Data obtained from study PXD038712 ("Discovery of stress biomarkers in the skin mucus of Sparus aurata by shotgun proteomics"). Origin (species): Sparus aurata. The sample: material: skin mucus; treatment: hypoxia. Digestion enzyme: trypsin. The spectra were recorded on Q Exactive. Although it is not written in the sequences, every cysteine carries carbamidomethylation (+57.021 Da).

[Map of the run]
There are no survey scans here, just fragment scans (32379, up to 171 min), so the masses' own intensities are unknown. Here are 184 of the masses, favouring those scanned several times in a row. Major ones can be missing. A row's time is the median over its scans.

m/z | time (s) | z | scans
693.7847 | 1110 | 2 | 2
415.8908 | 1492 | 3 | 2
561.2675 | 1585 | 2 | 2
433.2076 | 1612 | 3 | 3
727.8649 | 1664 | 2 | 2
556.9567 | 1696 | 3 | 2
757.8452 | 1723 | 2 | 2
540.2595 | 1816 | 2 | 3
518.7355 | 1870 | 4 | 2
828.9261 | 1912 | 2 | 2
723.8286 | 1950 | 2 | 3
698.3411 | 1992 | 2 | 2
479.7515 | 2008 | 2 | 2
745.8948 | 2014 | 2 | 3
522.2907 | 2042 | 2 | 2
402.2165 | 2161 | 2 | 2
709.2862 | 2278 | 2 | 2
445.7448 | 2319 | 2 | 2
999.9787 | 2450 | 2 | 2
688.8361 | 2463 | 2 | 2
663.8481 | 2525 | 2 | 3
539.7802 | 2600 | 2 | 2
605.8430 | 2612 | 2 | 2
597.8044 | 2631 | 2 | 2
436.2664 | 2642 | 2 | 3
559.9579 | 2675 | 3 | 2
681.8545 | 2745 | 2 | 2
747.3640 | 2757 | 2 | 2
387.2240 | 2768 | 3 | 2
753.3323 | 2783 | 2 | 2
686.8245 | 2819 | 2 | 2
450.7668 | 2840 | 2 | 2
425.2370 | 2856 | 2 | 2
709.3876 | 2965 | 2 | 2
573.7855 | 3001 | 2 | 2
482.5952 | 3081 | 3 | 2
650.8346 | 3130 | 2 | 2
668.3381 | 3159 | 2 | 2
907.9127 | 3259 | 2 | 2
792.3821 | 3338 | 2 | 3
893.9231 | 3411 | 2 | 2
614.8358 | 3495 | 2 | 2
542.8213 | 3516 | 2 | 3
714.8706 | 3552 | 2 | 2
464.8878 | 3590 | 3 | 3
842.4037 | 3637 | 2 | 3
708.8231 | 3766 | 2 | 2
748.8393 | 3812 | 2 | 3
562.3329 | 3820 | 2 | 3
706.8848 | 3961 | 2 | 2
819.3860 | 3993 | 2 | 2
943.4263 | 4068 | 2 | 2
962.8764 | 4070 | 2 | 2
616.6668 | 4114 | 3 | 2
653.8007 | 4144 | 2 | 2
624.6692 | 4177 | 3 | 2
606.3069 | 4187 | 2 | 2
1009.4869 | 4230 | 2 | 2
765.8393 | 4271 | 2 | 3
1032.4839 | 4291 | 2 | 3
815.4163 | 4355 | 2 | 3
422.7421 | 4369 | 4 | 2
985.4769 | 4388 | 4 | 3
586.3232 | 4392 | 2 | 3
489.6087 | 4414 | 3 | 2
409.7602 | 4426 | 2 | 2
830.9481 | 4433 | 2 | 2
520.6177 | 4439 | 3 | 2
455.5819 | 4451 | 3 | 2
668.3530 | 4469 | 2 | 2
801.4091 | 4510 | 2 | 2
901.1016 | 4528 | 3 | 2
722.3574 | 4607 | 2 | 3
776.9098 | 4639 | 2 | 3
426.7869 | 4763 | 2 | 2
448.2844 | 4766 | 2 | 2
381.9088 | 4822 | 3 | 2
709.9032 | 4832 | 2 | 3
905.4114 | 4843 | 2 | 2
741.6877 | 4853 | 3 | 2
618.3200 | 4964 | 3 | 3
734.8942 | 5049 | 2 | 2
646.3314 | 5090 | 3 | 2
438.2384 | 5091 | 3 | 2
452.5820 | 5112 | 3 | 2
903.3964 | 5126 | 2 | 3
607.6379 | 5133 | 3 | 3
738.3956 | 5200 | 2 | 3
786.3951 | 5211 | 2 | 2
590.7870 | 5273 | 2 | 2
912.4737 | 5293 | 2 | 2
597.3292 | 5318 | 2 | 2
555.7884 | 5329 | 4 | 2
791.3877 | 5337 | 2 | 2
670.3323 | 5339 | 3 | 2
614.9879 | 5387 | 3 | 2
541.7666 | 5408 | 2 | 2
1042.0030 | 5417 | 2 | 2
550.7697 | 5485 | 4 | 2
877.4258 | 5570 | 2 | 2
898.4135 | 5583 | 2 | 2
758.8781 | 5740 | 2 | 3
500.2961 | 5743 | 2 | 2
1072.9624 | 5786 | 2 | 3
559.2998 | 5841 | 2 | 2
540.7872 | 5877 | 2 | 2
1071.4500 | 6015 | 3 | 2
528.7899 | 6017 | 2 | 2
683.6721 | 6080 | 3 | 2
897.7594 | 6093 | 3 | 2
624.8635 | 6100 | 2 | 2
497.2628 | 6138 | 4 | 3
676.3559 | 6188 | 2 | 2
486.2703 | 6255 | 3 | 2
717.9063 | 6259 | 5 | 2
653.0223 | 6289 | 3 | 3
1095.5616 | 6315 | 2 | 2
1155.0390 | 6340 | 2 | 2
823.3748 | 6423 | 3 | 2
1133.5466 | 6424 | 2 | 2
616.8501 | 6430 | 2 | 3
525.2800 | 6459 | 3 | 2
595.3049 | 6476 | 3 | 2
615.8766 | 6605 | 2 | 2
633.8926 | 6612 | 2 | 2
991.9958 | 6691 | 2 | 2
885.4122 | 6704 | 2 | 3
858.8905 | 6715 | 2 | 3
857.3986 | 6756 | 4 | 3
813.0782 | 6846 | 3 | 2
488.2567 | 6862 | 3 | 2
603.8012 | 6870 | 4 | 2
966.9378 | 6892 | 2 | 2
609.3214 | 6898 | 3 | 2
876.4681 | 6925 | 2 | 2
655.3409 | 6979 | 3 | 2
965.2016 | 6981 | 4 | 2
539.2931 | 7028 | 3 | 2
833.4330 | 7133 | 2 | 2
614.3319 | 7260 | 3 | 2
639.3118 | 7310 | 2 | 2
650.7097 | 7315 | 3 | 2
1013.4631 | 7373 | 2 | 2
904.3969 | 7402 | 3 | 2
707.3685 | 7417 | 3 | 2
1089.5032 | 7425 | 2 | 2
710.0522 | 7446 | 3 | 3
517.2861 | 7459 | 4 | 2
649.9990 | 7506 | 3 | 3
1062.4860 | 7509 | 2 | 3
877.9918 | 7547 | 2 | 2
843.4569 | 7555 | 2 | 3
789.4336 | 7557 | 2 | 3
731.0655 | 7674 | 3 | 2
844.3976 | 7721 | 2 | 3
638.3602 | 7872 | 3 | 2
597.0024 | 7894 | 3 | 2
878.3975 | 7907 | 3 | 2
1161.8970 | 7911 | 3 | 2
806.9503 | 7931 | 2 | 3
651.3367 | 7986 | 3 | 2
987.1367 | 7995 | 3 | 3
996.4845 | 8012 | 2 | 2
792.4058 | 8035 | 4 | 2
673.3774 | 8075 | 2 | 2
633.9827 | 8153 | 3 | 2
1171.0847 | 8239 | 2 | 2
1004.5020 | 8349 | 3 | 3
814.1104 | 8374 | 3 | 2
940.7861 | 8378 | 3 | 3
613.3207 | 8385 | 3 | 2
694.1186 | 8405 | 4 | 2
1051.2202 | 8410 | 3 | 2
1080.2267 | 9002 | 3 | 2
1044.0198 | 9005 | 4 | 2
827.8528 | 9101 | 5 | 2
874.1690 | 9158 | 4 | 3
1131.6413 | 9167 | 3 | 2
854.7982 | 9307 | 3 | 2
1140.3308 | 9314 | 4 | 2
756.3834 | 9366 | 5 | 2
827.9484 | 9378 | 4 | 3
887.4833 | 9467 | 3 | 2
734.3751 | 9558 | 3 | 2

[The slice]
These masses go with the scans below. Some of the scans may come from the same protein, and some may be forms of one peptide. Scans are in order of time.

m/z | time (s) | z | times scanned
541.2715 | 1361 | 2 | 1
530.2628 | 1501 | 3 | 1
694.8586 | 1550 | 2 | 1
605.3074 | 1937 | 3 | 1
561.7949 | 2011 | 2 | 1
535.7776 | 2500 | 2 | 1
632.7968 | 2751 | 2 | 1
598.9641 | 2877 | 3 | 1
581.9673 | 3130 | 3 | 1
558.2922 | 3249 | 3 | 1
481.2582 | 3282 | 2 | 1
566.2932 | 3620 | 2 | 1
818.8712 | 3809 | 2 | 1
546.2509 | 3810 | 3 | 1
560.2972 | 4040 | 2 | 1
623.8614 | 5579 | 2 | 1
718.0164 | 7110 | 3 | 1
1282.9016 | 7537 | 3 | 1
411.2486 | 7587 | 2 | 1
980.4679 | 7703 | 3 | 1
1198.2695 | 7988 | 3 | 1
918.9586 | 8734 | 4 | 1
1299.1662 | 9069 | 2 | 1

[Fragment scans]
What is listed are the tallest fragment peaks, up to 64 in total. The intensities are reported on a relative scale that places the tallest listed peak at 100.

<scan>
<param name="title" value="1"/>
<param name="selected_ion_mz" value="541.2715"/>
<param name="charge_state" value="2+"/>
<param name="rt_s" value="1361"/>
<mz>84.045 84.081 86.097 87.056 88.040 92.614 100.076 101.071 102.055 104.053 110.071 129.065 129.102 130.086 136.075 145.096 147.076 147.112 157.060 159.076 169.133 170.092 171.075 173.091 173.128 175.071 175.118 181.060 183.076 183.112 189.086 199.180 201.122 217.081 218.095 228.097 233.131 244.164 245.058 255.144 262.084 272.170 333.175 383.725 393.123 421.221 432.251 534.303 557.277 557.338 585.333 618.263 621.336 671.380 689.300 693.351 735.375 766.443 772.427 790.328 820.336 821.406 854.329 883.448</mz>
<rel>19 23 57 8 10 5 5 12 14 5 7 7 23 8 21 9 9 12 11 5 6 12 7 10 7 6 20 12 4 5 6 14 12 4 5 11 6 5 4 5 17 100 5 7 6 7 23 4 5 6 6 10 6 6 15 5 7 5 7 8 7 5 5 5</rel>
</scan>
Peptide candidates:
1. SSATNSIVM(ox)R	99%
Fragment ions: imm L/I 86.097, y1 175.118, b3-H2O 228.097, b2-H2O 157.060, a2 147.076, imm N 87.056, y6 735.375, y7-CH4SO 772.427, y3 421.221, y5 621.336, b2 175.071, y6-CH4SO 671.380, y5-CH4SO 557.338, imm M 104.053, y4 534.303
Likely co-fragmented peptide: NM(ox)MAACDPR, 2+, precursor 541.21. Ions: b2 262.084, y2 272.170, b3 393.123, y5 618.263, y6 689.300, y7 820.336

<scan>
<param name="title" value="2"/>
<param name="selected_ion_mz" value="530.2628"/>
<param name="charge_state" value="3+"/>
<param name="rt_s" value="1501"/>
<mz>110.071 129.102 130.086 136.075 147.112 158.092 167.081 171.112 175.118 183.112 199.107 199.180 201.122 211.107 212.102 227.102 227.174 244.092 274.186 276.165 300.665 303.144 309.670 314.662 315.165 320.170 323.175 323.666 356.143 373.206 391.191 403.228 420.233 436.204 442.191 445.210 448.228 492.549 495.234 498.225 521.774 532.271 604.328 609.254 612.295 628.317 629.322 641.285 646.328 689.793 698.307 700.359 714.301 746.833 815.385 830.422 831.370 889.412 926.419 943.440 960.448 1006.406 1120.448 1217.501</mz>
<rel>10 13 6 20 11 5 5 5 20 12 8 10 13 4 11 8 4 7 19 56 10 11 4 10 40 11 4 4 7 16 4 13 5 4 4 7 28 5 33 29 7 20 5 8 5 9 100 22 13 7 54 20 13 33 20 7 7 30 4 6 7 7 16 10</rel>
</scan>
Peptide candidates:
1. YRQPTQDAPEEVR	99%
Fragment ions: y5 629.322, y5++ 315.165, b7 889.412, b3 448.228, y1 175.118, imm Y 136.075, y6 700.359, y7 815.385, y4 532.271, y2 274.186, b5 646.328, y3 403.228, b2 320.170, b2-NH3 303.144, b5-H2O++ 314.662, b5-H2O 628.317, internal PE 227.102, internal PT 199.107, internal PEE 356.143, b8 960.448, b7++ 445.210, internal QD 244.092, y8 943.440, y5-NH3 612.295, y1-NH3 158.092, a3 420.233, internal PT-CO 171.112, y8-NH3 926.419, b5++ 323.666, internal PTQD 442.191, b7-H2O++ 436.204

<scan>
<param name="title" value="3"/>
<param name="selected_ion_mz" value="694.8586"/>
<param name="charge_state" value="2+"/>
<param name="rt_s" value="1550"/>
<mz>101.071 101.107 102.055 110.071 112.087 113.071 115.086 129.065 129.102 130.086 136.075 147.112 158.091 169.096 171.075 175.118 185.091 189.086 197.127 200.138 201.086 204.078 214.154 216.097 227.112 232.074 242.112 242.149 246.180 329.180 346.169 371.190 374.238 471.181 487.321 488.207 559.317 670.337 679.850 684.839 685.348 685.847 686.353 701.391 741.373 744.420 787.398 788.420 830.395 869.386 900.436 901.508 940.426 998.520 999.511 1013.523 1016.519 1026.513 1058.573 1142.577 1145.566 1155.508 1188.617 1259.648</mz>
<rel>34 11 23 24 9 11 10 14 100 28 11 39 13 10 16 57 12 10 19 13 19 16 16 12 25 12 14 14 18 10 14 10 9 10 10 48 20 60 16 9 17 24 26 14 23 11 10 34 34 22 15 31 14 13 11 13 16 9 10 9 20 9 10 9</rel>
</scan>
Peptide candidates:
1. SREDLSAAPVSTR	99%
Fragment ions: y1 175.118, b4 488.207, b8 830.395, y8 788.420, y9 901.508, precursor-H2O++ isotope 686.353, b2-NH3 227.112, precursor-H2O++ 685.847, imm E 102.055, y11 1145.566, y5 559.317, y10 1016.519, y3-NH3 346.169, y7 701.391, y1-NH3 158.091, y10-H2O 998.520, y10-NH3 999.511, b4-NH3 471.181, imm R-NH3 112.087, b10 1026.513
Likely co-fragmented peptide: KAESQVQELQVK, 2+, precursor 693.88. Ions: y1 147.112, b2 200.138, y2 246.180, b3 329.180, y3 374.238, y4 487.321, y6 744.420, b8 900.436, b9 1013.523, y9 1058.573

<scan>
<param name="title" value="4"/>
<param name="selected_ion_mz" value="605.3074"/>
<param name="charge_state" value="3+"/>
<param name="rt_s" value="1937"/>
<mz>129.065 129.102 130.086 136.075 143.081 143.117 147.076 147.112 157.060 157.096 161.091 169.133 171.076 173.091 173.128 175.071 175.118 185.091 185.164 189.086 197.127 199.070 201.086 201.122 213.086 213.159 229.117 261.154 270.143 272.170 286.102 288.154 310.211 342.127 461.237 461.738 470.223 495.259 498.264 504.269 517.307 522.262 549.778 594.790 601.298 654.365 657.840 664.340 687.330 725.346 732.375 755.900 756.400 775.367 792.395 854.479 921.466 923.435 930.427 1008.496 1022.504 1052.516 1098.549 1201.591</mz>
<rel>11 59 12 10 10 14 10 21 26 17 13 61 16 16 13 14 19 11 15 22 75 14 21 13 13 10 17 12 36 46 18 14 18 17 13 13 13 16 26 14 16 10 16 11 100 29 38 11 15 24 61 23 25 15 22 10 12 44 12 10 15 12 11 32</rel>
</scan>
Peptide candidates:
1. SSEPVLPDEKPHPEPR	99%
Fragment ions: y10++ 601.298, y6 732.375, y2 272.170, y11++ 657.840, y10 1201.591, y4 498.264, b2-H2O 157.060, y13++ isotope 756.400, y13++ 755.900, y1 175.118, internal PVL 310.211, b3-H2O 286.102, internal PDE 342.127, y8++ 495.259, b2 175.071, y13+++ 504.269, internal PDEK 470.223, a2 147.076
Likely co-fragmented peptide: STVMQQQFNK, 2+, precursor 605.80. Ions: y1 147.112, b2 189.086, y2 261.154, b3 288.154, y5 664.340, y6 792.395, y7 923.435, y8 1022.504

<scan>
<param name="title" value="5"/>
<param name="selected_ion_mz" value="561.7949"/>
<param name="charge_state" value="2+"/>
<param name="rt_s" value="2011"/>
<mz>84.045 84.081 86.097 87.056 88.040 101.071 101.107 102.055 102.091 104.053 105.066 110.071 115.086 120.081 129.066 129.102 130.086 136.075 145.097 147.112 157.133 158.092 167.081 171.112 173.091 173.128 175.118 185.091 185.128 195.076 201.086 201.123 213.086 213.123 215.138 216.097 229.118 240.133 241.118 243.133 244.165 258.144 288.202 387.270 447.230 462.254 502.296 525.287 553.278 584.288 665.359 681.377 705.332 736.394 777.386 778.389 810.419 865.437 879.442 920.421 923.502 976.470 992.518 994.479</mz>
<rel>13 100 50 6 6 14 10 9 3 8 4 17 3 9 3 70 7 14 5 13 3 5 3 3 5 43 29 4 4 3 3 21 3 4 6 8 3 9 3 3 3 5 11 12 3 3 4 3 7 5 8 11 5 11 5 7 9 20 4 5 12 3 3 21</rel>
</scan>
Peptide candidates:
1. KEEAYDLVR	99%
Fragment ions: imm K-NH3 84.081, imm L/I 86.097, y1 175.118, y8 994.479, y7 865.437, imm Y 136.075, imm E-H2O 84.045, y3 387.270, y6 736.394, a1 101.107, imm E 102.055, b2-H2O 240.133, y5 665.359, precursor-NH3++ 553.278, imm D 88.040, b2 258.144, y1-NH3 158.092, y4 502.296, y8-H2O 976.470, b2-NH3 241.118

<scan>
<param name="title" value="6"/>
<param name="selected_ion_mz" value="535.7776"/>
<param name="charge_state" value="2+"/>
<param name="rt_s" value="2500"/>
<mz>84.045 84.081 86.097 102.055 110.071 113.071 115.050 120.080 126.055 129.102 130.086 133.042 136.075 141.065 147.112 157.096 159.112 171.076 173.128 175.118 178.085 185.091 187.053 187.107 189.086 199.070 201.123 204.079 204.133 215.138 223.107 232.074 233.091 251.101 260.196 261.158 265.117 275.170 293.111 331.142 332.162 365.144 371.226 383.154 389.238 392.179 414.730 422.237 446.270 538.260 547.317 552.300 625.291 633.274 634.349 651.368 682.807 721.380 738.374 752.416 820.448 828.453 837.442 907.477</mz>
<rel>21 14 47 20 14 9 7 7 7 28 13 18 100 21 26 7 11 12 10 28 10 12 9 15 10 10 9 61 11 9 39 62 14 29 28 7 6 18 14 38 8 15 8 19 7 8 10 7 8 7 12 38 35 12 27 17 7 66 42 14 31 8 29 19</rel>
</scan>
Peptide candidates:
1. YSVSSTLSAR	99%
Fragment ions: imm Y 136.075, y7 721.380, imm L/I 86.097, a2 223.107, y8 820.448, b2 251.101, y1 175.118, y6 634.349, y9 907.477, b2-H2O 233.091, y5 547.317, b3-H2O 332.162, y4 446.270

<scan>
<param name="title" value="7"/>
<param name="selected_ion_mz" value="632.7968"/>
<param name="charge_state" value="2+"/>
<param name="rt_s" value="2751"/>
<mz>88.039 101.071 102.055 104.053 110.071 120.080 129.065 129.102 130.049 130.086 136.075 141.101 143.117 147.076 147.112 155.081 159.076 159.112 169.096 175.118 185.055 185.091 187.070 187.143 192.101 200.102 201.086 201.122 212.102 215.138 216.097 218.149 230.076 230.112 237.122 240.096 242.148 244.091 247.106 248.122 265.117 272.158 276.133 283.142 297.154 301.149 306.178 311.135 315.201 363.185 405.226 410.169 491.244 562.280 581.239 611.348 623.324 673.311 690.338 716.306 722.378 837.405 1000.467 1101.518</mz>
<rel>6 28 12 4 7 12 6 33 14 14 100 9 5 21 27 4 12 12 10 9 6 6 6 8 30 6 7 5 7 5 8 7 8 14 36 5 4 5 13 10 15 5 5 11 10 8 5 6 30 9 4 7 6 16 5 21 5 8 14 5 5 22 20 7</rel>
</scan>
Peptide candidates:
1. YTYFQAQTDK	99%
Fragment ions: imm Y 136.075, a2 237.122, y1-H2O 129.102, imm Q 101.071, y1 147.112, y7 837.405, y8 1000.467, y5 562.280, b2 265.117, y1-NH3 130.086, y6 690.338, internal QT 230.112, b2-H2O 247.106, imm F 120.080, internal YF-CO 283.142, y3 363.185, y6-NH3 673.311, internal AQT 301.149, b3-H2O 410.169, internal QT-H2O 212.102, y9 1101.518, imm D 88.039, internal YF 311.135, y4 491.244, internal QA 200.102, internal FQ 276.133

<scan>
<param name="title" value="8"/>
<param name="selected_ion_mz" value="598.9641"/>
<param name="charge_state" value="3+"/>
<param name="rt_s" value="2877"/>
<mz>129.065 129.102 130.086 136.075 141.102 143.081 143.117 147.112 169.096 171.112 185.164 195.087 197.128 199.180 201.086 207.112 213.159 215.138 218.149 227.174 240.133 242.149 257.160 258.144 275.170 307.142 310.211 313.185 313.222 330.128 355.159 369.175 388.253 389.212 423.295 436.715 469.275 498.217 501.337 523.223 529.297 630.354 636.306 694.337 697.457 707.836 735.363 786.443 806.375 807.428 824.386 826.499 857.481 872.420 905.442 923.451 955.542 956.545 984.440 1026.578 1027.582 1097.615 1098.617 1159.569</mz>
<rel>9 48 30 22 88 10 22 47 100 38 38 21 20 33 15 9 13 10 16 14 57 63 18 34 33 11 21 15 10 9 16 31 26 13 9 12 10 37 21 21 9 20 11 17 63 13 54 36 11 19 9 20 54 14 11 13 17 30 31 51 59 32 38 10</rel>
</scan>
Peptide candidates:
1. HGAGAEISTVHPEQYAK	99%
Fragment ions: y6 735.363, y1-H2O 129.102, y1 147.112, y1-NH3 130.086, imm Y 136.075, b2 195.087, b6 523.223, y2 218.149, y7 872.420, b14++ 707.836, b10 923.451, y7++ 436.715, b9-H2O 806.375, b10-H2O 905.442, b7 636.306, y10 1159.569, b9 824.386

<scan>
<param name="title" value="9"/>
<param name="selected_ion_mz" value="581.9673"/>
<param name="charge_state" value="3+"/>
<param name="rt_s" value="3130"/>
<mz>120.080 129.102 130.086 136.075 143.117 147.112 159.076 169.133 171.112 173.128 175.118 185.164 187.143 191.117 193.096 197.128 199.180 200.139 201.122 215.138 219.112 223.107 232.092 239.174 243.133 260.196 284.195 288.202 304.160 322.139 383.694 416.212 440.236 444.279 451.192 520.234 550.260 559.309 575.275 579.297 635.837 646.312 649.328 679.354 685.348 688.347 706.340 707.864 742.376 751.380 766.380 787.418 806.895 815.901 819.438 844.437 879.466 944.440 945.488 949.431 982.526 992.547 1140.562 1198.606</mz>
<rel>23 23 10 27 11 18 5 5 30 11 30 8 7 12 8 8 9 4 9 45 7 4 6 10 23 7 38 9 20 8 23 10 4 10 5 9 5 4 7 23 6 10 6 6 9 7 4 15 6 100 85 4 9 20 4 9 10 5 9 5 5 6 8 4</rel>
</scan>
Peptide candidates:
1. LESGSLPVAVRDSEER	99%
Fragment ions: y14++ 751.380, a2 215.138, y1 175.118, y10++ 579.297, b2 243.133, y15++ 815.901, y2 304.160, y13++ 707.864, y4 520.234, y15-H2O++ 806.895, y10-NH3 1140.562, y12++ 679.354, y11++ 635.837, y14-H2O++ 742.376, internal SGS 232.092, y8-NH3 944.440

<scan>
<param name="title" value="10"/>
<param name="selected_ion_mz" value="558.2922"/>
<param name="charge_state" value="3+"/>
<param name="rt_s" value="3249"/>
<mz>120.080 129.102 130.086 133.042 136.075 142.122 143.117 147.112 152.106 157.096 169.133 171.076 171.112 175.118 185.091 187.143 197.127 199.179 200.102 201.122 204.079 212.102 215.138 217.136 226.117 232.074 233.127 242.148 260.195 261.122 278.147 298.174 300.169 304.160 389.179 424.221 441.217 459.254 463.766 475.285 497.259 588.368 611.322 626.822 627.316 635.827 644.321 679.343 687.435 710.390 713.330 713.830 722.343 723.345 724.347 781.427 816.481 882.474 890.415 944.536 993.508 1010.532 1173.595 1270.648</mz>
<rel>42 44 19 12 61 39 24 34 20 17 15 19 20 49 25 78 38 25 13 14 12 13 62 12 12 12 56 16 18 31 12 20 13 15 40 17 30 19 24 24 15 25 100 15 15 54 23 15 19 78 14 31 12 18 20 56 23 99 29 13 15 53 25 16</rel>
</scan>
Peptide candidates:
1. LTTSPYQTAVGLHER	99%
Fragment ions: y5 611.322, y8 882.474, a2 187.143, y6 710.390, b2 215.138, imm Y 136.075, internal PY-CO 233.127, y7 781.427, y11++ 635.827, y9 1010.532, y1 175.118, internal VG-CO 129.102, internal PYQ 389.179, b2-H2O 197.127, internal PY 261.122, y3 441.217, y10 1173.595, internal SP 185.091, internal AV-CO 143.117, internal AV 171.112, b3-H2O 298.174, internal VG 157.096, y11 1270.648, y2 304.160, y11-H2O++ 626.822, y11-NH3++ 627.316, y9-NH3 993.508, y9-NH3++ 497.259, y12++ 679.343

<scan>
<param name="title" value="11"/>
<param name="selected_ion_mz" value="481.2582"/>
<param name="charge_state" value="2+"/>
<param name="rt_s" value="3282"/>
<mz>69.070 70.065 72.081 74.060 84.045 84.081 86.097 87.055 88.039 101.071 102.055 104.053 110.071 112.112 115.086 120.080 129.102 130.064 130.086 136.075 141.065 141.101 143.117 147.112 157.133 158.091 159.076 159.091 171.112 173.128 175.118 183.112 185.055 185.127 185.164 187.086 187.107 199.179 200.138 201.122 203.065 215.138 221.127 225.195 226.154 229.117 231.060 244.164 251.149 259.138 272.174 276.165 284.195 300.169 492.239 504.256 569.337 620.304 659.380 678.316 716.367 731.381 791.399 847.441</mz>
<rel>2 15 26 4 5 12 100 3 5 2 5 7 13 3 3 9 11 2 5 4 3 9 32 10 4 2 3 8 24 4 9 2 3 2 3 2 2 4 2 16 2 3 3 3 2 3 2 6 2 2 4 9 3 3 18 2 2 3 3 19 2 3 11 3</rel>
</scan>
Peptide candidates:
1. AVLWSETR	99%
Fragment ions: imm L/I 86.097, a2 143.117, imm V 72.081, b2 171.112, y5 678.316, y4 492.239, y6 791.399, y2 276.165, y1 175.118, imm W 159.091, imm E 102.055, imm E-H2O 84.045, internal LW-CO 272.174, imm T 74.060, internal LW 300.169, b3 284.195, y1-NH3 158.091, y2-NH3 259.138

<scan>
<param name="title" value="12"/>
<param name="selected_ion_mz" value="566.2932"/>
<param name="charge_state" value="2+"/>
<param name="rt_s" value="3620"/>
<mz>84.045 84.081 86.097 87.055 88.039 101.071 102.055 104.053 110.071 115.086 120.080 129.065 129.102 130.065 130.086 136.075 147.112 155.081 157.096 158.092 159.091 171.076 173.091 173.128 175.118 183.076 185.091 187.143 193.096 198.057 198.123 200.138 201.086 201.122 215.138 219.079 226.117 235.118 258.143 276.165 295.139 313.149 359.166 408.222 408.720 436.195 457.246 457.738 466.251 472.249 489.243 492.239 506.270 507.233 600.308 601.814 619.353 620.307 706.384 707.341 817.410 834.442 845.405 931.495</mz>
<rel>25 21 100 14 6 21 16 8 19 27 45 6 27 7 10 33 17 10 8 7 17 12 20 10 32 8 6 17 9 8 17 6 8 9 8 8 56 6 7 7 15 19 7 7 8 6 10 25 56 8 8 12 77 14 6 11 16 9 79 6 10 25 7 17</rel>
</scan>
Peptide candidates:
1. EAPQSLPFSR	99%
Fragment ions: imm L/I 86.097, y6 706.384, y4 506.270, y8++ 466.251, internal PQ 226.117, imm F 120.080, y1 175.118, y7 834.442, imm E-H2O 84.045, y8-NH3++ 457.738, imm Q 101.071, a2 173.091, internal PQS 313.149, y8 931.495, internal PQ-CO 198.123, a1 102.055, y5 619.353, internal PQS-H2O 295.139, y8-H2O++ 457.246, internal SL-CO 173.128, y7-NH3 817.410, internal SL 201.122, b2-H2O 183.076, y7-H2O++ 408.720, b2 201.086, y4-NH3 489.243, y1-NH3 158.092

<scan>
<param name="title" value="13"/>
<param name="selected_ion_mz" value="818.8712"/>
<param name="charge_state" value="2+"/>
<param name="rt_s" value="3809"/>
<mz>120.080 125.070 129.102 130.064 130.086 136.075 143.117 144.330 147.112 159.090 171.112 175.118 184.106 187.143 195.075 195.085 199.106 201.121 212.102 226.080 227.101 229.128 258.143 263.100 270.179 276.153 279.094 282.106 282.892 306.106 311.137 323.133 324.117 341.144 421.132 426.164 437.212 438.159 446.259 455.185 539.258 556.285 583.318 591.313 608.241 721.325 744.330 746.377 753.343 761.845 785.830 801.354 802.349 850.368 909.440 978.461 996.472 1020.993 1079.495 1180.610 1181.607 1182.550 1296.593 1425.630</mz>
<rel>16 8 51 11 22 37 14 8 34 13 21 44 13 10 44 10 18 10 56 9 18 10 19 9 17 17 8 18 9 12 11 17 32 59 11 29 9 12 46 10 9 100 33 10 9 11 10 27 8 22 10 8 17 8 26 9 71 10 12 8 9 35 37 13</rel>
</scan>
Peptide candidates:
1. NPENWSYYHGLEK	99%
Fragment ions: y8 996.472, b3 341.144, b2 212.102, y1-H2O 129.102, y4 446.259, b2-NH3 195.075, y10 1296.593, imm Y 136.075, y9 1182.550, y1 147.112, y5 583.318, b3-NH3 324.117, y6 746.377, y7 909.440, y12++ 761.845, y1-NH3 130.086, internal GL 171.112, y2-H2O 258.143, internal PE-CO 199.106, internal PE 227.101, b3-H2O 323.133, y2 276.153, internal GL-CO 143.117, a2 184.106, y11 1425.630, imm W 159.090, b4-NH3 438.159, internal HG 195.085, b4 455.185, internal HGLE 437.212, y8-H2O 978.461

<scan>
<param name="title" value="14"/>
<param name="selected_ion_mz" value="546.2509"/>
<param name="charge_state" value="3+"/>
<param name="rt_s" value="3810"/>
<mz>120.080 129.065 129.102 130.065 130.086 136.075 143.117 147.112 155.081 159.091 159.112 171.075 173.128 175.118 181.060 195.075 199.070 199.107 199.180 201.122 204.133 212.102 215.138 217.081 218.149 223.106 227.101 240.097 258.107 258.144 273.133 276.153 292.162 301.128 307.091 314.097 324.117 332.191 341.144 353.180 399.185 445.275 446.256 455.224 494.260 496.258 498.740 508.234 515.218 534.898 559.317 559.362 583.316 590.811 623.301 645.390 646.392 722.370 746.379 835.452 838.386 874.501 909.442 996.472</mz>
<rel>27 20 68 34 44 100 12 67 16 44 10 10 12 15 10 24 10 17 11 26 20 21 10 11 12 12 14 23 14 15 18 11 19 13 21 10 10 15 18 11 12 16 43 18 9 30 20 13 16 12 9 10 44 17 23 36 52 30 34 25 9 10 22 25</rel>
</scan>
The same neutral mass as scan 13, at another charge and at about the same time. Recurring here: scan 13's b3, y1, y2, y4, y5, y6, y7 and y8.
Peptide candidates:
1. NPENWSYYHGLEK	99%
Fragment ions: imm Y 136.075, y1-H2O 129.102, y1 147.112, y1-NH3 130.086, y5 583.316, imm W 159.091, y4 446.256, y6 746.379, y8 996.472, b2-NH3 195.075, y7 909.442, b2 212.102, y8++ 498.740, y5++ 292.162, y7++ 455.224, internal NW-CO 273.133, b3 341.144, internal PE-CO 199.107, y2-H2O 258.144, internal PE 227.101, y12+++ 508.234, internal NW 301.128, y2 276.153, b3-NH3 324.117

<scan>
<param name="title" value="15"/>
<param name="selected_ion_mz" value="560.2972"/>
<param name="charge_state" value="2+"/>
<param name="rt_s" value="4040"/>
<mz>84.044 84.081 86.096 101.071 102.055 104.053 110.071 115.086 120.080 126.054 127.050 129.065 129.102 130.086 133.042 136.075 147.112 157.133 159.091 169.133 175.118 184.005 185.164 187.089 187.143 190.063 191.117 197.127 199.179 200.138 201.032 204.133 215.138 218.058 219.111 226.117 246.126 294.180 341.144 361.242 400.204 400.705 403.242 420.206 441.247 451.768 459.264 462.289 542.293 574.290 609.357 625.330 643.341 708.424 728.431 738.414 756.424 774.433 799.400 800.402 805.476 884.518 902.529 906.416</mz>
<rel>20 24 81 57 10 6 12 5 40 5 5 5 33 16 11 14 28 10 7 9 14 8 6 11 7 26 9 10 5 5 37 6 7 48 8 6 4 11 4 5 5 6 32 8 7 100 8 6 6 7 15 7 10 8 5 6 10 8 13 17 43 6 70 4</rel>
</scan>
Peptide candidates:
1. GCPPVFTTLK	99%
Fragment ions: y8++ 451.768, imm L/I 86.096, y8 902.529, b2 218.058, y7 805.476, imm F 120.080, y1-H2O 129.102, y7++ 403.242, y1 147.112, a2 190.063, imm K-NH3 84.081, y1-NH3 130.086, y5 609.357, imm C(cam) 133.042, internal PPV 294.180, internal PV 197.127, internal PPVFTT 643.341, internal PV-CO 169.133, y6 708.424, internal PPVF 441.247, internal TL-CO 187.143, internal TL 215.138, internal PPVFT 542.293, y4 462.289, y8-H2O 884.518, y3 361.242

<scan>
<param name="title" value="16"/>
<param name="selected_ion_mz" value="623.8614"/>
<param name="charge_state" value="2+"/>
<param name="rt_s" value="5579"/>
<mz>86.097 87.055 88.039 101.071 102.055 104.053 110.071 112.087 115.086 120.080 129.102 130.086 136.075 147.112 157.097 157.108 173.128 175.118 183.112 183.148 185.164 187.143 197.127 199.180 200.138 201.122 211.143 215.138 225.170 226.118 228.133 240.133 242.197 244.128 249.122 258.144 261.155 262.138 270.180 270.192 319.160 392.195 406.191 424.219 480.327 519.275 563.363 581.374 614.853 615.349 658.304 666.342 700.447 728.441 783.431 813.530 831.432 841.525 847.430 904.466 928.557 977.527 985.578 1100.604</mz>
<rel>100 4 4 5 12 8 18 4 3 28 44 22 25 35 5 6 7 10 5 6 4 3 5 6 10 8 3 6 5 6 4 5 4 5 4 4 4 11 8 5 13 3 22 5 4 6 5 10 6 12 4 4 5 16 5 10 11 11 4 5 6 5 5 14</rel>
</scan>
Peptide candidates:
1. RLPLTFLSGDK	99%
Fragment ions: imm L/I 86.097, y1-H2O 129.102, y1 147.112, imm F 120.080, y1-NH3 130.086, y4 406.191, b6 728.441, b10 1100.604, y3 319.160, precursor-NH3++ 615.349, b7 841.525, y2 262.138, a7 813.530, b5 581.374, internal LS 201.122, internal LS-CO 173.128, precursor-H2O++ 614.853, internal LP-CO 183.148, y5 519.275, internal LT 215.138, b8 928.557, a6 700.447, internal LS-H2O 183.112, b2 270.192, y9 977.527, internal LT-H2O 197.127, y2-H2O 244.128, b5-H2O 563.363, b9 985.578, internal LSG-H2O 240.133, internal LSG 258.144, b4 480.327, y6 666.342, imm D 88.039, internal TF 249.122, a2 242.197, imm R-NH3 112.087, internal LP 211.143, internal LT-CO 187.143

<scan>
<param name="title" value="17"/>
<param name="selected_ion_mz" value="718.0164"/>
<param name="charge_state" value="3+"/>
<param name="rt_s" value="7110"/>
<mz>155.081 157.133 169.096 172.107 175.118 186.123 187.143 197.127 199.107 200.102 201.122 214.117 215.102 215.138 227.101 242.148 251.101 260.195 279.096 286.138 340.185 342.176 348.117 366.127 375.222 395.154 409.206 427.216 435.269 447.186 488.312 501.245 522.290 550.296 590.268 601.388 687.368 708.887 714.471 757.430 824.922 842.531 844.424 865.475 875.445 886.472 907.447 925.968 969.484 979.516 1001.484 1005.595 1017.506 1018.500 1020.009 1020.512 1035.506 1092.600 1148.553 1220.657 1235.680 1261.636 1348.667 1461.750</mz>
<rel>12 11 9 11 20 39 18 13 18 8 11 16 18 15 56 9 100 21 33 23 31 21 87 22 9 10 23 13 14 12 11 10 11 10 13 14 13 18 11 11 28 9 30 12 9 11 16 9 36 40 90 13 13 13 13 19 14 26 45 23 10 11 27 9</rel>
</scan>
Peptide candidates:
1. DYSVPEISLFPEENAEGKK	90%
Fragment ions: a2 251.101, y9 1001.484, b3-H2O 348.117, y10 1148.553, b2 279.096, internal PEI 340.185, y15++ 844.424, y12 1348.667, b3 366.127, internal PEISLF 687.368, internal PEIS 427.216, b4-H2O 447.186, y11 1261.636, y9++ 501.245, y13 1461.750

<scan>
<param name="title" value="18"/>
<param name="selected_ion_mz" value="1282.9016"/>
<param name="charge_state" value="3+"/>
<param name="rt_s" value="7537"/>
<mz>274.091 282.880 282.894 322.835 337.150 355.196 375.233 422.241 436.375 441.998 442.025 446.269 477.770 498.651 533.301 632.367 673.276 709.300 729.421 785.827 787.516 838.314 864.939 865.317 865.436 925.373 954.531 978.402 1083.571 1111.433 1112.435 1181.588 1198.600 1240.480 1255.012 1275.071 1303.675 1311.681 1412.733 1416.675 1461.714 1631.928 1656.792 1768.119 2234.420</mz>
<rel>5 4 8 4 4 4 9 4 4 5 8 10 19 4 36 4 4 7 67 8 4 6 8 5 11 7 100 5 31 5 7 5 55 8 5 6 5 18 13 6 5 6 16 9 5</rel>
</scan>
Peptide candidates:
1. LTSDYEDTADEGGTYTDNELDETLDEPQPVSAISR	90%
Fragment ions: y9 954.531, y7 729.421, y11 1198.600, y5 533.301, y10 1083.571, y9++ 477.770, y12 1311.681, y15 1656.792, y13 1412.733, y4 446.269, y3 375.233, b11 1240.480, b10 isotope 1112.435, b6 709.300, b8 925.373, b9-H2O 978.402, b10 1111.433, y6 632.367, internal PVSA 355.196

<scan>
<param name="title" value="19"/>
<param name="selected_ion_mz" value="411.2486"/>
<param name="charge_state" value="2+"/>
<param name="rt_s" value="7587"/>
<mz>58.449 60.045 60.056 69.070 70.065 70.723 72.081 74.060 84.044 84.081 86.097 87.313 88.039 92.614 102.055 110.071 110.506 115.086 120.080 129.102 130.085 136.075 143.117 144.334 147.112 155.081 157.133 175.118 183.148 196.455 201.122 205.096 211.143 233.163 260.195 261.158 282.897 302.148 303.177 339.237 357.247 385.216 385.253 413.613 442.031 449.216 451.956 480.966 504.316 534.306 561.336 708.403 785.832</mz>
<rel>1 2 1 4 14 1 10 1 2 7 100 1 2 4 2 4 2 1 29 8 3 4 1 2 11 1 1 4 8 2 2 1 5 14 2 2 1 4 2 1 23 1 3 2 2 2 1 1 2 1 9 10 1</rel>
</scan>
Peptide candidates:
1. IFGFPIK	50%
2. LFGFPIK	50%
These differ only by I and L, which have the same mass.
Fragment ions for the first candidate: imm L/I 86.097, imm F 120.080, y3 357.247, imm P 70.065, a2 233.163, y1 147.112, y6 708.403, y5 561.336, y1-H2O 129.102, internal PI-CO 183.148, imm K-NH3 84.081, internal PI 211.143, internal GFP 302.148, y1-NH3 130.085, y2 260.195, y4 504.316, b2 261.158, internal FGFP 449.216, internal FG 205.096, y3-H2O 339.237

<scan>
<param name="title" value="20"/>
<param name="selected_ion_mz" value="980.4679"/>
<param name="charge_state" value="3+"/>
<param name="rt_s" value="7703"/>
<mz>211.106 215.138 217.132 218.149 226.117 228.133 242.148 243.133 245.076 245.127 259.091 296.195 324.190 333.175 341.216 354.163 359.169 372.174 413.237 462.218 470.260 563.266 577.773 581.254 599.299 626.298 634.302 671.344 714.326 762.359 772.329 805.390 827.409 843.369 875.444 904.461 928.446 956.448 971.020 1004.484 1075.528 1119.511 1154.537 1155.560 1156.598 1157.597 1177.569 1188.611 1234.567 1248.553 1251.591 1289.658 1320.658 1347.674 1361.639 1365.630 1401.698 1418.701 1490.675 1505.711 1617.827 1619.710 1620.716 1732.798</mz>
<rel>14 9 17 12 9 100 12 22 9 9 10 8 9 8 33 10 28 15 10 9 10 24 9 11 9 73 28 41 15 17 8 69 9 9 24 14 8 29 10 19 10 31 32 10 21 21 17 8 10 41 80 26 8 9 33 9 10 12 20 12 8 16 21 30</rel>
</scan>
Peptide candidates:
1. IALDEGDIELTCPFNPPEEQPQNGQK	90%
Fragment ions: y11 1251.591, y11++ 626.298, y6 671.344, y10 1154.537, b9 956.448, internal PFN 359.169, b7 714.326, internal PPEEQ 581.254, b4 413.237, y11-NH3 1234.567, b8 827.409, y12 1365.630, b6 599.299, y10++ 577.773, y8 928.446

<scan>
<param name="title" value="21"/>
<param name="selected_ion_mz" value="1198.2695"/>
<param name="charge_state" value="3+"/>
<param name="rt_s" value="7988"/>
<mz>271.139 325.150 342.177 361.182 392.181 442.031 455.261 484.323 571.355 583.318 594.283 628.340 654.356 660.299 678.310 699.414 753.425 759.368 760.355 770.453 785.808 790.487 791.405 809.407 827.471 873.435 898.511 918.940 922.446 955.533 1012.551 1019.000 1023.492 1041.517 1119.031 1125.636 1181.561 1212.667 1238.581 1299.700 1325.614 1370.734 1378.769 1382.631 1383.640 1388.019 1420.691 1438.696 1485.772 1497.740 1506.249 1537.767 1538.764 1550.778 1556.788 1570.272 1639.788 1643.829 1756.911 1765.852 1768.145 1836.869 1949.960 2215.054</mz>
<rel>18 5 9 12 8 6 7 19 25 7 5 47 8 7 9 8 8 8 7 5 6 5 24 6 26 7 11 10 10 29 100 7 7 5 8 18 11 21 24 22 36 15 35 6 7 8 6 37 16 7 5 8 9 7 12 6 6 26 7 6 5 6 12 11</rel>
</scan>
Peptide candidates:
1. AQAALQAVNALHGGGMGSMAISADASSIGGAGAQSPVLR	99%
Fragment ions: y11 1012.551, b33-H2O++ 1438.696, y10 955.533, y8 827.471, y18 1643.829, y5 571.355, y14 1299.700, y13 1212.667, y4 484.323, b3 271.139, y12 1125.636, y16 1485.772, y15 1370.734, y17 1556.788, b21 1949.960, y9 898.511, b20++ 918.940, b4 342.177, y6 699.414, b7 654.356, b8 753.425, b6 583.318, b5 455.261, b22++ 1019.000, y19 1756.911, y31++ 1420.691, b20 1836.869, b19 1765.852, y7 770.453, b4-NH3 325.150

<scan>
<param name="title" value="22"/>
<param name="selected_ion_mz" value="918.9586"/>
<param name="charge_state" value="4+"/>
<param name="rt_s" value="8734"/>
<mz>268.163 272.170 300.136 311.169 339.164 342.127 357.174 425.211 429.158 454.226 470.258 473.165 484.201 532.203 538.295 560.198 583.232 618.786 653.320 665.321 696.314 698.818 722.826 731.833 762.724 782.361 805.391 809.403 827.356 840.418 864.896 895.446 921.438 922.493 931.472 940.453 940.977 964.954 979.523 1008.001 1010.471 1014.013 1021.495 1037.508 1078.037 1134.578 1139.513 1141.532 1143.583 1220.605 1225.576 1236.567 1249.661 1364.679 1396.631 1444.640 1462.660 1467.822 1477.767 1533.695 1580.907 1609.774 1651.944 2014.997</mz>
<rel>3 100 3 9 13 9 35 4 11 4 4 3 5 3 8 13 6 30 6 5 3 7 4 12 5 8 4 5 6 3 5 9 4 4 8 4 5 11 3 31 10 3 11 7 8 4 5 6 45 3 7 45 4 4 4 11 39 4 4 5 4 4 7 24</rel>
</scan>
Peptide candidates:
1. SPDEMPAVLISRPQTGLSFLAPEPEDLEDLYSR	99%
Fragment ions: y10 1236.567, y12 1462.660, y10++ 618.786, b5 560.198, y12++ 731.833, b4 429.158, y12-H2O 1444.640, y8 1010.471, internal PDE 342.127, y7 895.446, y6 782.361, y4 538.295, b18-H2O++ 931.472, y5 653.320, b8 827.356, y9 1139.513, y13 1533.695, y12-H2O++ 722.826, y3 425.211, b19++ 1014.013, internal MPA 300.136, a5 532.203, internal PDEM 473.165, internal PAV 268.163, b16++ 840.418

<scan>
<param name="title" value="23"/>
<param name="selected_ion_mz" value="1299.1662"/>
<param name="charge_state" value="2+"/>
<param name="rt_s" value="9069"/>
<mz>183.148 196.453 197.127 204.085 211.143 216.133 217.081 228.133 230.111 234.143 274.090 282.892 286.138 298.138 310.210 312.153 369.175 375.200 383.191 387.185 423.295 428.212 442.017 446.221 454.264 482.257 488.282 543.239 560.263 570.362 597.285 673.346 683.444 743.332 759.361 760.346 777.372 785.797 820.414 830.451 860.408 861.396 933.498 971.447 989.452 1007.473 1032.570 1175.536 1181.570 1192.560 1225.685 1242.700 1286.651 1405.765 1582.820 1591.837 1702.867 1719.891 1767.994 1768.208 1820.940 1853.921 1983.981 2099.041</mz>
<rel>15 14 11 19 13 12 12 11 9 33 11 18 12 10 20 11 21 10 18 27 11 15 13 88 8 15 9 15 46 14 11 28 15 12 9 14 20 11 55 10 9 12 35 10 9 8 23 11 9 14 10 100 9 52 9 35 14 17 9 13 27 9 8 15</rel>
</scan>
Peptide candidates:
1. AVDTLNYTQWYPIVIFLNPDSK	99%
Fragment ions: y11 1242.700, y4 446.221, y7 820.414, y12 1405.765, y5 560.263, y8 933.498, y13 1591.837, y2 234.143, y6 673.346, b4 387.185, y15 1820.940, y9 1032.570, b4-H2O 369.175, internal PIV 310.210, b7 777.372, y14 1719.891, y5-NH3 543.239, internal PIVIFL 683.444, y4-H2O 428.212, b5-H2O 482.257, internal PI-CO 183.148, internal PIVIF 570.362, b7-NH3 760.346, b10 1192.560, y14-NH3 1702.867, internal PI 211.143, b3 286.138, internal DT 217.081, b8-NH3 861.396, y2-H2O 216.133, internal LN 228.133, b6-NH3 597.285, internal PIVI 423.295, b10-NH3 1175.536, internal FLN 375.200, y11-NH3 1225.685, b9-NH3 989.452, b7-H2O 759.361, b8-H2O 860.408, internal IFLN 488.282, internal TQ 230.111

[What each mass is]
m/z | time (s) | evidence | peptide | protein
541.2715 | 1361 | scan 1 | SSATNSIVM(ox)R | Uncharacterized LOC115578787 (A0A671VS94)
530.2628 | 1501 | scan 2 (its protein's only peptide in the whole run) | YRQPTQDAPEEVR | CWC15 (rests on one peptide)
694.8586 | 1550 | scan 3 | SREDLSAAPVSTR | TJP2
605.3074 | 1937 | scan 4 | SSEPVLPDEKPHPEPR | TJP2
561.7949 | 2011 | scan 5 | KEEAYDLVR | NAA15
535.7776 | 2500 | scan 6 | YSVSSTLSAR | MYG1
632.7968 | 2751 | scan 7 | YTYFQAQTDK | sec24c
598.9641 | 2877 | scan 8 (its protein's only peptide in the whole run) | HGAGAEISTVHPEQYAK | PIP4K2C (rests on one peptide)
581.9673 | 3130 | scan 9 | LESGSLPVAVRDSEER | sec24c
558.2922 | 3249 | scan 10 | LTTSPYQTAVGLHER | ELMO1
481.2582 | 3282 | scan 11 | AVLWSETR | Uncharacterized LOC115578787 (A0A671VS94)
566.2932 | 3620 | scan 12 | EAPQSLPFSR | TJP2
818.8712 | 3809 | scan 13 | NPENWSYYHGLEK | NAA15
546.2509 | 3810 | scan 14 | NPENWSYYHGLEK | NAA15
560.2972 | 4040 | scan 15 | GCPPVFTTLK | NAA15
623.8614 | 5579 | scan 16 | RLPLTFLSGDK | NAA15
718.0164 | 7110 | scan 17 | DYSVPEISLFPEENAEGKK | Uncharacterized LOC115578787 (A0A671VS94)
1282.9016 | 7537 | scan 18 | LTSDYEDTADEGGTYTDNELDETLDEPQPVSAISR | TJP2
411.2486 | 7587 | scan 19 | IFGFPIK (I or L uncertain) | Uncharacterized LOC115578787 (A0A671VS94)
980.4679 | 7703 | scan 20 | IALDEGDIELTCPFNPPEEQPQNGQK | Uncharacterized LOC115578787 (A0A671VS94)
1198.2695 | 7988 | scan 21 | AQAALQAVNALHGGGMGSMAISADASSIGGAGAQSPVLR | PTBP1
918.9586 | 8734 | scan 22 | SPDEMPAVLISRPQTGLSFLAPEPEDLEDLYSR | PSMC4
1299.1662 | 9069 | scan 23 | AVDTLNYTQWYPIVIFLNPDSK | TJP2

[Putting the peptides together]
- Scans 1, 11, 17, 19 and 20: 5 peptides of Uncharacterized LOC115578787 (LOC115578787, A0A671VS94). These scans cover residues 1521-1530, 1822-1847, 1884-1902, 1914-1920 and 2423-2430 of its 2486 residues.
- Scans 3, 4, 12, 18 and 23: 5 peptides of Tight junction protein 2a (zona occludens 2) (TJP2, A0A671XIC6). These scans cover residues 743-752, 831-843, 925-946 and 1049-1099 of its 1307 residues.
- Scans 5, 13, 14, 15 and 16: 4 peptides of N-alpha-acetyltransferase 15, NatA auxiliary subunit (NAA15, A0A671YSV6). These scans cover residues 100-108, 292-304, 333-343 and 359-368 of its 926 residues.
- Scans 7 and 9: 2 peptides of SEC24 homolog C, COPII coat complex component (sec24c, A0A671WJJ9). These scans cover residues 886-895 and 1120-1135 of its 1278 residues.